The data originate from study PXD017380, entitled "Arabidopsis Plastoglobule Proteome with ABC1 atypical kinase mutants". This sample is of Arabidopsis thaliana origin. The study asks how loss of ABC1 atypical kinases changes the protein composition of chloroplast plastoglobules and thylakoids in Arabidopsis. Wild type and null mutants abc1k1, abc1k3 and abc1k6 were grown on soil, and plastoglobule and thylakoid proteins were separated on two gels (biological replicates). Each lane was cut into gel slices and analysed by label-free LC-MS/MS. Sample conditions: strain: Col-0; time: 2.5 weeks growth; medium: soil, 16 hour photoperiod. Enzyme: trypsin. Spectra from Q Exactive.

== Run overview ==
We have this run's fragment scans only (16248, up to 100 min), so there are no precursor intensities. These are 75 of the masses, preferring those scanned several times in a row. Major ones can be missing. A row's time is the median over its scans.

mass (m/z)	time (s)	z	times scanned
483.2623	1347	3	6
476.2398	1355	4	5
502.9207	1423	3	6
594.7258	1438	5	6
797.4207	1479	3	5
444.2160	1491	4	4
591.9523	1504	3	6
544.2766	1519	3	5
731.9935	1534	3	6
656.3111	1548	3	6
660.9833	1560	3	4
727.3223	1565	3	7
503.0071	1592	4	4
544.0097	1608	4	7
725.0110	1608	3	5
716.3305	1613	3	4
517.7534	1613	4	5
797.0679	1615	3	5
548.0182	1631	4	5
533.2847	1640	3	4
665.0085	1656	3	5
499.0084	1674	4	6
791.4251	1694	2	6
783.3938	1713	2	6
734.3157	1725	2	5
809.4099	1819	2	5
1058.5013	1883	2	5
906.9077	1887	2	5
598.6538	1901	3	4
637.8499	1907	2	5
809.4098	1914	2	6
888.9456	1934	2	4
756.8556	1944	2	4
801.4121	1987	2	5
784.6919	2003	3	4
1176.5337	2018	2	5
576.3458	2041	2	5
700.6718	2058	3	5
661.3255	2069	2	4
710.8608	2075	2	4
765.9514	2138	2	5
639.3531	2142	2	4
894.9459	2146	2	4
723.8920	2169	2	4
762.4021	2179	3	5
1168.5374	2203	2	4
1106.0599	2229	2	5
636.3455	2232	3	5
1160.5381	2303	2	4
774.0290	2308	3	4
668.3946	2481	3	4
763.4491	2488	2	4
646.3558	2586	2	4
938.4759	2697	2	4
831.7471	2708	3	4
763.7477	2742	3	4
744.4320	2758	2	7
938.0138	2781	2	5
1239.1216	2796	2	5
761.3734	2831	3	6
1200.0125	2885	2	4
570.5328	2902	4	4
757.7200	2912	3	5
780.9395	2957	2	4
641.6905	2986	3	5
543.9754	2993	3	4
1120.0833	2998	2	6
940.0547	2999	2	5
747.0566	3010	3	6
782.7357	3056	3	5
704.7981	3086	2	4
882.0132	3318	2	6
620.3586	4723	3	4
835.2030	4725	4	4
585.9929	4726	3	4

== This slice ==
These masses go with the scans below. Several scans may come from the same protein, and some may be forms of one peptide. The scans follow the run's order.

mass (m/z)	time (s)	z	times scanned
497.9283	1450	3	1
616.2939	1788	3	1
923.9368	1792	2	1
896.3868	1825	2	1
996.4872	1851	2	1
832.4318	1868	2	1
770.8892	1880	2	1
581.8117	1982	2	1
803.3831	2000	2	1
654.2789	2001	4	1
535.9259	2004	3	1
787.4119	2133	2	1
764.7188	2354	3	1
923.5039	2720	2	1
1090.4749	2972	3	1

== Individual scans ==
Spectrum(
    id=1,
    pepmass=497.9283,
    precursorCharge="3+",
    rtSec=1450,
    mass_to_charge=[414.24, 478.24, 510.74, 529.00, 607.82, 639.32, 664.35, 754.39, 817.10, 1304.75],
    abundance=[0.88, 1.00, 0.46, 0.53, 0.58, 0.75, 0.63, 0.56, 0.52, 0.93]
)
Call: TLKEHEYIGM[+15.9949]VR
Match probability: 90%
Annotation:
478.24,y4
510.74,y8++
639.32,y10++
754.39,y6

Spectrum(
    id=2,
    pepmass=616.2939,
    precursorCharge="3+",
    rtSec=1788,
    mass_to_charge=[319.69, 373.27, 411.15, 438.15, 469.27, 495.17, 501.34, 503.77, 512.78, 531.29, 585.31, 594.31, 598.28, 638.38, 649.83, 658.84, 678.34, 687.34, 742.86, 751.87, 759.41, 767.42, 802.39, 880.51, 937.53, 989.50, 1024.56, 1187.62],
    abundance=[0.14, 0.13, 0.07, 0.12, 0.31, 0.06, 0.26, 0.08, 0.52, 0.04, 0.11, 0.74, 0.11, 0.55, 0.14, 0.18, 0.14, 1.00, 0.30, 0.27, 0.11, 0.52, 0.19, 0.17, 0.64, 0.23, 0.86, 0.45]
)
Call: ENTEGEYSGLEHQVVR
Match probability: 99%
Annotation:
319.69,y5++
469.27,y8++
512.78,y9++
585.31,y10-H2O++
594.31,y10++
638.38,y5
649.83,y11-H2O++
658.84,y11++
678.34,y12-H2O++
687.34,y12++
742.86,y13-H2O++
751.87,y13++
767.42,y6
802.39,y14++
880.51,y7
937.53,y8
1024.56,y9
1187.62,y10

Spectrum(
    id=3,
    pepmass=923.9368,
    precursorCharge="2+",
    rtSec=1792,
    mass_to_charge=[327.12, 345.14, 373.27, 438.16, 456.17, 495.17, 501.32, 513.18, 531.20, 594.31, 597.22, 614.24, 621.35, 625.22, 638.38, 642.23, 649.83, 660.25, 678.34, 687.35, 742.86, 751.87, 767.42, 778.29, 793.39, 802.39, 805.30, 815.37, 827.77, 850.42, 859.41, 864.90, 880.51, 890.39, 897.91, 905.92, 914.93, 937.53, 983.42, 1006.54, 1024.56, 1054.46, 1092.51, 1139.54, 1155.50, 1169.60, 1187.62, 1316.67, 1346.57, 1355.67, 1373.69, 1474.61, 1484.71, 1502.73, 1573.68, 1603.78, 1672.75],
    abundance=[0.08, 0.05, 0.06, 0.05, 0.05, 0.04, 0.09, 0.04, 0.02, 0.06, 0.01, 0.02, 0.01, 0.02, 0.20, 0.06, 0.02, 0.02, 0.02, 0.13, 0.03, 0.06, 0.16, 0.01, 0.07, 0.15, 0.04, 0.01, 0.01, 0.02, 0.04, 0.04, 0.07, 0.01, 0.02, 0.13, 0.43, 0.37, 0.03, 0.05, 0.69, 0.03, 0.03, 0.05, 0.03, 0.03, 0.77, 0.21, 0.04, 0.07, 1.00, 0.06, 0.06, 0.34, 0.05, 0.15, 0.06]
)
Same neutral mass as scan 2, at another charge and at about the same time. The peaks in common include scan 2's y7, y8, y9, y10, y10++, y12++, y13++ and y14++.
Call: ENTEGEYSGLEHQVVR
Match probability: 99%
Annotation:
345.14,b3
456.17,b4-H2O
501.32,y4
531.20,b5
594.31,y10++
621.35,y5-NH3
638.38,y5
642.23,b6-H2O
649.83,y11-H2O++
660.25,b6
678.34,y12-H2O++
687.35,y12++
742.86,y13-H2O++
751.87,y13++
767.42,y6
793.39,y14-H2O++
802.39,y14++
805.30,b7-H2O
850.42,y15-H2O++
859.41,y15++
880.51,y7
914.93,precursor-H2O++
937.53,y8
1006.54,y9-H2O
1024.56,y9
1169.60,y10-H2O
1187.62,y10
1316.67,y11
1346.57,b12
1355.67,y12-H2O
1373.69,y12
1474.61,b13
1484.71,y13-H2O
1502.73,y13
1573.68,b14
1603.78,y14
1672.75,b15

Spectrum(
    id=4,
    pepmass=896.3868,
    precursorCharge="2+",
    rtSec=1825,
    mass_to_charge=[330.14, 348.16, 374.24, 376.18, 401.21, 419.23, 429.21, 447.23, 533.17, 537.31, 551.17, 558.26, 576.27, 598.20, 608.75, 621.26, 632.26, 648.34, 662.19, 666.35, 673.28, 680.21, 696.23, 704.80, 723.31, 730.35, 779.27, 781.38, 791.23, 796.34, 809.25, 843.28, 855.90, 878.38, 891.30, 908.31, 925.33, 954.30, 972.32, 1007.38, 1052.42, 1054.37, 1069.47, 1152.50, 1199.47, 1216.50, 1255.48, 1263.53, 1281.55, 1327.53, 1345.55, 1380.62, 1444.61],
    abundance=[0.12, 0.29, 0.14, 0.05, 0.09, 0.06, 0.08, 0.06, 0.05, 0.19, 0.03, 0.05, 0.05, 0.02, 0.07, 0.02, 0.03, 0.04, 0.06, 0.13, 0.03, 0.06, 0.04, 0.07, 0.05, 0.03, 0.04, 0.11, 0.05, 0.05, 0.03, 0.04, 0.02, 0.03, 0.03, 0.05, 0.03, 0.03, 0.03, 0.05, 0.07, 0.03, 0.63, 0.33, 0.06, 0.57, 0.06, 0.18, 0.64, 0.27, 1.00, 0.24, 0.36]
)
Call: EAFVEM[+15.9949]C[+71.0371]NDEYVQK
Match probability: 75%
Annotation:
330.14,b3-H2O
348.16,b3
374.24,y3
419.23,a4
429.21,b4-H2O
447.23,b4
533.17,internal C[+71.0371]NDE
537.31,y4
551.17,internal M[+15.9949]C[+71.0371]ND
558.26,b5-H2O
576.27,b5
608.75,y9++
648.34,y5-H2O
666.35,y5
673.28,y10++
723.31,b6
781.38,y6
796.34,y12++
878.38,y7-NH3
1052.42,y8-NH3
1069.47,y8
1152.50,y9-CH4SO
1199.47,y9-NH3
1216.50,y9
1255.48,b10
1281.55,y10-CH4SO
1327.53,y10-H2O
1345.55,y10
1380.62,y11-CH4SO
1444.61,y11

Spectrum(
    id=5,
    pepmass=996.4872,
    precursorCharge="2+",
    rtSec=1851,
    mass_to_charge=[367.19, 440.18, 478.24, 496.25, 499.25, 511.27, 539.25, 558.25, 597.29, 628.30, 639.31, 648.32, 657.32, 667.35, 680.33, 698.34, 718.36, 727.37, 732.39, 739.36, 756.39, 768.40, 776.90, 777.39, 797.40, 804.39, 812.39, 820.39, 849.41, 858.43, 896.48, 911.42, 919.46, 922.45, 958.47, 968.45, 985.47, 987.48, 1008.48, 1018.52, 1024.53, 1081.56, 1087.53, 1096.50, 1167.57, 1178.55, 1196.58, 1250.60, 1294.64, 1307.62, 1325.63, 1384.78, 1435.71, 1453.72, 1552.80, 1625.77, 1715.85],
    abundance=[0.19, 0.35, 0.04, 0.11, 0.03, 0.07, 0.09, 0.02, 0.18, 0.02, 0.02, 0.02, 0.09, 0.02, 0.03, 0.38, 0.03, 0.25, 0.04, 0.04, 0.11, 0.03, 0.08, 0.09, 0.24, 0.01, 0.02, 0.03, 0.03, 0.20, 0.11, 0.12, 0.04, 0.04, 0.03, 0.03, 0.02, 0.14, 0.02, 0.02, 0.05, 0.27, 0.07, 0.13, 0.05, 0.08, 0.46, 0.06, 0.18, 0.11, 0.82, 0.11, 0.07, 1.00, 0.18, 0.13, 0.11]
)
Call: FEYVKEDGQVVTTEYGK
Match probability: 99%
Annotation:
367.19,y3
440.18,b3
496.25,y4
539.25,b4
597.29,y5
639.31,b11-NH3++
667.35,b5
680.33,y6-H2O
698.34,y6
718.36,y13-H2O++
727.37,y13++
776.90,y14++
777.39,y14++ iso1
797.40,y7
804.39,b14-H2O++
858.43,y15++
896.48,y8
911.42,b7
968.45,b8
987.48,precursor-H2O++
1024.53,y9
1081.56,y10
1096.50,b9
1178.55,b10-NH3
1196.58,y11
1294.64,b11
1307.62,y12-H2O
1325.63,y12
1435.71,y13-H2O
1453.72,y13
1552.80,y14
1625.77,b14
1715.85,y15

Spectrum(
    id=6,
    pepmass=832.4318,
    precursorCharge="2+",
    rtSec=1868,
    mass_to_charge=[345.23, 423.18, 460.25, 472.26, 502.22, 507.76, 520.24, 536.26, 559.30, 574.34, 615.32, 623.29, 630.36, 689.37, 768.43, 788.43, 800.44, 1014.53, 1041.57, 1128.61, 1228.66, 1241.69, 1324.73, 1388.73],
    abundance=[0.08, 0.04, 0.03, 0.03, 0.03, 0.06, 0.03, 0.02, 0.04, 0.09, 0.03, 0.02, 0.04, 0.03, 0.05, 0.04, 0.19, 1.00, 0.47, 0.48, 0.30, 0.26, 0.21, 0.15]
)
Call: M[+15.9949]KM[+15.9949]ISPSNIAVDIGR
Match probability: 90%
Annotation:
423.18,b3
460.25,y4
472.26,b4-CH4SO
536.26,b4
623.29,b5
630.36,y6
800.44,precursor-CH4SO++
1041.57,y10
1128.61,y11
1241.69,y12
1324.73,y13-CH4SO
1388.73,y13

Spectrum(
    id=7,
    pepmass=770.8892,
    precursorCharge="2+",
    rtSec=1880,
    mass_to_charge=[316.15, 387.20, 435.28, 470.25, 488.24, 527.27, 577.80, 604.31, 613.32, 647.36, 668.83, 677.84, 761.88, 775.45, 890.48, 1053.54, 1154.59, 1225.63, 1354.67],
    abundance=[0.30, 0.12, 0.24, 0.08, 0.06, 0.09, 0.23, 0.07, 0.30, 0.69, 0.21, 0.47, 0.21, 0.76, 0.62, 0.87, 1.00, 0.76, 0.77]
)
Call: SVEATYDKPDIFR
Match probability: 99%
Annotation:
316.15,b3
435.28,y3
488.24,b5
527.27,y8++
577.80,y9++
604.31,y10-H2O++
613.32,y10++
647.36,y5
668.83,y11-H2O++
677.84,y11++
761.88,precursor-H2O++
775.45,y6
890.48,y7
1053.54,y8
1154.59,y9
1225.63,y10
1354.67,y11

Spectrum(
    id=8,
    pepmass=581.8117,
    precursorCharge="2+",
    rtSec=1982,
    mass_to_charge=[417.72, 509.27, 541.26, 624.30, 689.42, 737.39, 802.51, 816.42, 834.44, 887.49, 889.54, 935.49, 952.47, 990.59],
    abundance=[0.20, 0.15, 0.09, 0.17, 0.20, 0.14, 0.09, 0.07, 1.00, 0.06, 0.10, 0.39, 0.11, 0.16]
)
Call: NLTPLDSQFK
Match probability: 99%
Annotation:
417.72,y7++
509.27,y4
624.30,y5
737.39,y6
834.44,y7
935.49,y8

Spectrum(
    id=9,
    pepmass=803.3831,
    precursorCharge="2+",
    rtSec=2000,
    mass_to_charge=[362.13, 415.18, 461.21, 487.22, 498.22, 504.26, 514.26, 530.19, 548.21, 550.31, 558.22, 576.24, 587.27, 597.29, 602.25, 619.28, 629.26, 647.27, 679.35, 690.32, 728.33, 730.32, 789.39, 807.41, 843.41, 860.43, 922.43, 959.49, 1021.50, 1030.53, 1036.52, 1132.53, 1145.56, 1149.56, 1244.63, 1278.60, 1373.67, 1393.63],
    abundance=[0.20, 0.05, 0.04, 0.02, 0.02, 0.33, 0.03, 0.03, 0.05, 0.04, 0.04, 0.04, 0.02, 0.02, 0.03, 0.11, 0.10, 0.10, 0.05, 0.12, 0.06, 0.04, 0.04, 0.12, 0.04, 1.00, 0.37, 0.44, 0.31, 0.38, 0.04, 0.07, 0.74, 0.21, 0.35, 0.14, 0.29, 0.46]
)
Call: TMEVDAVIGADGANSR
Match probability: 99%
Annotation:
415.18,internal EVDA
461.21,b4
504.26,y5
576.24,b5
602.25,y6-NH3
619.28,y6
629.26,b6-H2O
647.27,b6
690.32,y7
728.33,b7-H2O
730.32,y8-NH3
860.43,y9
959.49,y10
1030.53,y11
1145.56,y12
1244.63,y13
1373.67,y14

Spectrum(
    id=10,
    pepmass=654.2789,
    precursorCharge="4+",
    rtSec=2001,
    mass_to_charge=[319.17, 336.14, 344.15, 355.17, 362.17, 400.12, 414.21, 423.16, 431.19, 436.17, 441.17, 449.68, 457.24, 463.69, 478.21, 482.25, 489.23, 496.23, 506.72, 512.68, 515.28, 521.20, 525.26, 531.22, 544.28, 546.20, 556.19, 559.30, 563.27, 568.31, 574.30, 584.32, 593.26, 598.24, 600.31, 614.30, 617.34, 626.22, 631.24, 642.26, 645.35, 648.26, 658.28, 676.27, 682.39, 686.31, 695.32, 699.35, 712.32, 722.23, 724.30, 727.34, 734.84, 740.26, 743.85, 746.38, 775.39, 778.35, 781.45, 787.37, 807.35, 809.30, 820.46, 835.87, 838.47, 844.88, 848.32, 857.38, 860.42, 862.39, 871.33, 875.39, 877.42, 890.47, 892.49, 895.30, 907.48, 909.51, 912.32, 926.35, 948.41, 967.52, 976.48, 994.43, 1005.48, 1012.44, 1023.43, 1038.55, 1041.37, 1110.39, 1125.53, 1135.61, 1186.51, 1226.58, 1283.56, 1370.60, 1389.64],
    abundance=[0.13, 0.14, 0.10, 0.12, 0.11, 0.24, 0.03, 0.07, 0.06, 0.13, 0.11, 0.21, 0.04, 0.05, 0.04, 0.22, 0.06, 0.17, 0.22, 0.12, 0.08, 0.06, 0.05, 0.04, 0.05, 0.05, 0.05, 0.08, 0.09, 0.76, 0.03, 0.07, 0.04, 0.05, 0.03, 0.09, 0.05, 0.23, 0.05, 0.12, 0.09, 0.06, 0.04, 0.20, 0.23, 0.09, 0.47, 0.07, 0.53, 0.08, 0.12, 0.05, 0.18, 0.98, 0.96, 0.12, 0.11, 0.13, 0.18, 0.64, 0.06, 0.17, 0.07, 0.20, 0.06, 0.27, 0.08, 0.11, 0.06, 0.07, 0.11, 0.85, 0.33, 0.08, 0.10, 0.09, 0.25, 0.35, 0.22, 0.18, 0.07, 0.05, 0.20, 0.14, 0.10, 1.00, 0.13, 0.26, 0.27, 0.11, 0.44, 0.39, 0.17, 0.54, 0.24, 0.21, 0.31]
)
Call: M[+15.9949]DHPENWDSPYTLHYTEYDGK
Match probability: 99%
Annotation:
400.12,b3
478.21,internal HPEN
496.23,y12+++
506.72,y8++
512.68,b8-NH3++
521.20,b8++
531.22,internal HYTE
556.19,b9-NH3++
563.27,y9++
593.26,y5-H2O
626.22,b5
676.27,b6-CH4SO
686.31,y11-H2O++
695.32,y11++
712.32,y6
734.84,y12-H2O++
740.26,b6
743.85,y12++
778.35,y13-H2O++
787.37,y13++
835.87,y14-H2O++
844.88,y14++
857.38,y7-H2O
875.39,y7
926.35,b7
994.43,y8-H2O
1012.44,y8
1041.37,b8
1110.39,b9-H2O
1125.53,y9
1226.58,y10
1389.64,y11
Probable second peptide in the scan: LM[+15.9949]EYGNM[+15.9949]LVMEQENVK, charge 3, m/z 653.97; its peaks: b6 724.30, b7 871.33, y7 877.42, y8 976.48

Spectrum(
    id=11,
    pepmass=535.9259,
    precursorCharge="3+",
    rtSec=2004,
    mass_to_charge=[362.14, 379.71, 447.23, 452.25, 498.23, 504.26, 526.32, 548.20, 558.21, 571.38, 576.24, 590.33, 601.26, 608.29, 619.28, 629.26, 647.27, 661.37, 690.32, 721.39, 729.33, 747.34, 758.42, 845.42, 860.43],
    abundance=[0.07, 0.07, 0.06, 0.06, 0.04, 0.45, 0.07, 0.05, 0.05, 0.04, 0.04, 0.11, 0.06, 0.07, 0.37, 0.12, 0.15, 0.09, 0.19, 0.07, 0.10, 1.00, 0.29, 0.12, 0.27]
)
Same neutral mass as scan 9, in a different charge state and at about the same time. Shared peaks include scan 9's b5, b6, y5, y6, y7 and y9.
Call: TMEVDAVIGADGANSR
Match probability: 99%
Annotation:
362.14,b3
447.23,y4
504.26,y5
576.24,b5
619.28,y6
629.26,b6-H2O
647.27,b6
690.32,y7
729.33,y8-H2O
747.34,y8
860.43,y9

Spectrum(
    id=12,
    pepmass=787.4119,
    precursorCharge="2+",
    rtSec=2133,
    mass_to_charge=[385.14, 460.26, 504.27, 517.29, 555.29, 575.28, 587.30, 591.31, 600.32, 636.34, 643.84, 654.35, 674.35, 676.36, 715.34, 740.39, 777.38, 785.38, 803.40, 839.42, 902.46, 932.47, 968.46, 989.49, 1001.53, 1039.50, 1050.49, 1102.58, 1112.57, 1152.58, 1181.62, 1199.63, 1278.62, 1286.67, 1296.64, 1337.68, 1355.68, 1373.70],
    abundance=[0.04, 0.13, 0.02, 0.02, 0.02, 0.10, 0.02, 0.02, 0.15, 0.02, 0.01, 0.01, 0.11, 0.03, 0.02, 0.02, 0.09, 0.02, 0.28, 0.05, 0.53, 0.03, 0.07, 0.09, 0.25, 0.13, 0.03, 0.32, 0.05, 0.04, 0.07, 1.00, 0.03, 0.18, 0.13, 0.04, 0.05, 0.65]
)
Call: SISSPTVVEVDLGDR
Match probability: 99%
Annotation:
460.26,y4
555.29,b6-H2O
575.28,y5
591.31,y11-H2O++
600.32,y11++
643.84,y12++
654.35,b7-H2O
674.35,y6
785.38,y7-H2O
803.40,y7
902.46,y8
1001.53,y9
1102.58,y10
1181.62,y11-H2O
1199.63,y11
1286.67,y12
1355.68,y13-H2O
1373.70,y13
Probable second peptide in the scan: QFGSLAEYTAVEEK, charge 2, m/z 786.39; its peaks: y4 504.27, y6 676.36, y7 839.42, y8 968.46, y9 1039.50, y10 1152.58, y12 1296.64

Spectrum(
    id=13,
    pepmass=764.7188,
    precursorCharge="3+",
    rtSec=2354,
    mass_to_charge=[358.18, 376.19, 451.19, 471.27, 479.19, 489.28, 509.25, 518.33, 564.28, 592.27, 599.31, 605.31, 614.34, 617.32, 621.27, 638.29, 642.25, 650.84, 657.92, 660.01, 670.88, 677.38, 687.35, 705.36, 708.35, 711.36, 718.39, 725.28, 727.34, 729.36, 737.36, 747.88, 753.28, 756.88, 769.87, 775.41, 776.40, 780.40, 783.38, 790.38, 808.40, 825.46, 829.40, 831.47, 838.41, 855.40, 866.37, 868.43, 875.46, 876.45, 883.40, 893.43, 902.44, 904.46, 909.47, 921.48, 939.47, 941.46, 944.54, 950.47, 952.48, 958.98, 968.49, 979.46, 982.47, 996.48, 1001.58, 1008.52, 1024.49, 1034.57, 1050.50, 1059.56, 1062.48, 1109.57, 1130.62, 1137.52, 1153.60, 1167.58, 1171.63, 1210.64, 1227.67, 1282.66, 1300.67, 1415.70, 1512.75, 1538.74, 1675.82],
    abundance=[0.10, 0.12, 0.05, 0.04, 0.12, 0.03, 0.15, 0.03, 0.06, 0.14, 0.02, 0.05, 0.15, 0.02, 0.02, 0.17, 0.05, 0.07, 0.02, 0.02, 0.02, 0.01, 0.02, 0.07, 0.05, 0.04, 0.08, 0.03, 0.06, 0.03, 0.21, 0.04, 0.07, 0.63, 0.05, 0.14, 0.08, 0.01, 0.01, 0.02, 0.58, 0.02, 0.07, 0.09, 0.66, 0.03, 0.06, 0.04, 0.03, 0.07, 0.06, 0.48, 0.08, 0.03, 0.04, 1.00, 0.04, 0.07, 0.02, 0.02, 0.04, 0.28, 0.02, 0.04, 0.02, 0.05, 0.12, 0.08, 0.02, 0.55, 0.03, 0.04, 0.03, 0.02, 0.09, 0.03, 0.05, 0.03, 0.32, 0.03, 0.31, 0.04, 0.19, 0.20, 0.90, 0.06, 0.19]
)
Call: EFVLQYPDEHIIAVEGNYR
Match probability: 99%
Annotation:
479.19,internal PDEH
489.28,b4
509.25,y4
592.27,internal PDEHI
638.29,y5
650.84,y11++
705.36,internal PDEHII
708.35,y12++
737.36,y6
747.88,y13-H2O++
756.88,y13++
780.40,b6
808.40,y7
829.40,y14-H2O++
838.41,y14++
893.43,y15-H2O++
902.44,y15++
904.46,y8-NH3
921.48,y8
950.47,y16-NH3++
958.98,y16++
1008.52,y17++
1034.57,y9
1171.63,y10
1282.66,y11-H2O
1300.67,y11
1415.70,y12
1512.75,y13
1538.74,b13-NH3
1675.82,y14

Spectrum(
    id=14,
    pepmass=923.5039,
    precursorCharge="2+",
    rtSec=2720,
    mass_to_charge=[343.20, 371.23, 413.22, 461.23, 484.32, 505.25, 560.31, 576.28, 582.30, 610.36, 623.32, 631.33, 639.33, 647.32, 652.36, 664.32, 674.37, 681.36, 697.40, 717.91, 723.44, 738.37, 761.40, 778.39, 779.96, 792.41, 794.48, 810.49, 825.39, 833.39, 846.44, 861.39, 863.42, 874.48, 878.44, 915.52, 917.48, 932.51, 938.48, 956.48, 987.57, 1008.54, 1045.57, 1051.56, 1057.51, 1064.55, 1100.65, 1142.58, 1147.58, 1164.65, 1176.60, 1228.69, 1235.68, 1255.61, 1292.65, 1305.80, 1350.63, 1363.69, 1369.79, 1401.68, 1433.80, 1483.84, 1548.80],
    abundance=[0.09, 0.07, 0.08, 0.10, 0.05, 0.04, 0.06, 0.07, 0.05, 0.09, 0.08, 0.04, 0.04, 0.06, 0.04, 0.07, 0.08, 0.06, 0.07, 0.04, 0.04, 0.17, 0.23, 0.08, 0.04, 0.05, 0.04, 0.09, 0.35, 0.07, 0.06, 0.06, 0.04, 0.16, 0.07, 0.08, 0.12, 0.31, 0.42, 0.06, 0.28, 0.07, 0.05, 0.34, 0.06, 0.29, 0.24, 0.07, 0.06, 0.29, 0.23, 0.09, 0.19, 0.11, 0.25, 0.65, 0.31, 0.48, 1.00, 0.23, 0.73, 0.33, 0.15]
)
Call: NLANPTALLLSGVM[+15.9949]M[+15.9949]LR
Match probability: 90%
Annotation:
371.23,internal LLSG
413.22,b4
461.23,y8-NH3++
664.32,y5-NH3
674.37,y6-CH4SO
738.37,y6
761.40,y7-CH4SO
825.39,y7
938.48,y8
987.57,y9-CH4SO
1051.56,y9
1100.65,y10-CH4SO
1164.65,y10
1235.68,y11
1369.79,y13-CH4SO
1433.80,y13
1483.84,y14-CH4SO
Probable second peptide in the scan: IASLVADIFANTAVAENK, charge 2, m/z 924.00; its peaks: b5 484.32, y5 560.31, y9 917.48, y10 1064.55, y12 1292.65, y13 1363.69

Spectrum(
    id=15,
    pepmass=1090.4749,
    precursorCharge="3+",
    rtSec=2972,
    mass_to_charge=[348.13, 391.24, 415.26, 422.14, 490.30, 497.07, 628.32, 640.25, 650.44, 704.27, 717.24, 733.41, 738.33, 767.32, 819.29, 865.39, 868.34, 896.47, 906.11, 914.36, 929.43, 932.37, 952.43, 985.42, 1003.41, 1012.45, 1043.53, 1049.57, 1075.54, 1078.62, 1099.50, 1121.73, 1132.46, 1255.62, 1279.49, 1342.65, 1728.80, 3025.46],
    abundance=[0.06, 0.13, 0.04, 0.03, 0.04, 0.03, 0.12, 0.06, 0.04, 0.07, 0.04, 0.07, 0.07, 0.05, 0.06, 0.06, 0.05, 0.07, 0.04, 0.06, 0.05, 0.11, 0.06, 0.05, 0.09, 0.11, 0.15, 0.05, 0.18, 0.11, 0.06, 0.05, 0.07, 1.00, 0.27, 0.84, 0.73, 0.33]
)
Call: M[+15.9949]TYYEDLAEM[+15.9949]YVGDDVSPDFYGWVFPK
Match probability: 99%
Annotation:
391.24,y3
490.30,y4
628.32,y10++
704.27,b5
733.41,y6
819.29,b6
896.47,y7
914.36,b7-H2O
932.37,b7
1003.41,b8
1043.53,y8
1132.46,b9
1255.62,y10
1279.49,b10
1342.65,y11
1728.80,y15

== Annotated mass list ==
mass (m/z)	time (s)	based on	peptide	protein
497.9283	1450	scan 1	TLKEHEYIGM[+15.9949]VR	CHLP
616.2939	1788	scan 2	ENTEGEYSGLEHQVVR	IDH5
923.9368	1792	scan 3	ENTEGEYSGLEHQVVR	IDH5
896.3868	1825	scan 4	EAFVEM[+15.9949]C[+71.0371]NDEYVQK (uncertain)	CHLP, if the peptide is right
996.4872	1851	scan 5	FEYVKEDGQVVTTEYGK	JAL23
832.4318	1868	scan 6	M[+15.9949]KM[+15.9949]ISPSNIAVDIGR	CHLP
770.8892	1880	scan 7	SVEATYDKPDIFR	JAL23
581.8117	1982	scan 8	NLTPLDSQFK	SUFE1
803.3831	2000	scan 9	TMEVDAVIGADGANSR	CHLP
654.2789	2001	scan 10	M[+15.9949]DHPENWDSPYTLHYTEYDGK	CHLP
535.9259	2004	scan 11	TMEVDAVIGADGANSR	CHLP
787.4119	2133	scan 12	SISSPTVVEVDLGDR	DHQS
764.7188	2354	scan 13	EFVLQYPDEHIIAVEGNYR	JAL23
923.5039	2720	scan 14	NLANPTALLLSGVM[+15.9949]M[+15.9949]LR	IDH5 (or a close relative)
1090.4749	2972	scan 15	M[+15.9949]TYYEDLAEM[+15.9949]YVGDDVSPDFYGWVFPK	CHLP

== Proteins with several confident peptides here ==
- Scans 1, 6, 9, 10, 11 and 15: 5 peptides of Geranylgeranyl diphosphate reductase, chloroplastic (CHLP, Q9CA67). These scans cover residues 120-146, 173-193, 202-217 and 244-270 of its 467 residues. Scan 4 may belong here too.
- Scans 2, 3 and 14: 2 peptides of Isocitrate dehydrogenase [NAD] catalytic subunit 5, mitochondrial (IDH5, Q945K7). These scans cover residues 159-174 and 312-328 of its 374 residues. 1 of the peptides could also come from a close relative.
- Scans 5, 7 and 13: 3 peptides of Jacalin-related lectin 23 (JAL23, O80948). These scans cover residues 44-60, 67-85 and 234-246 of its 459 residues.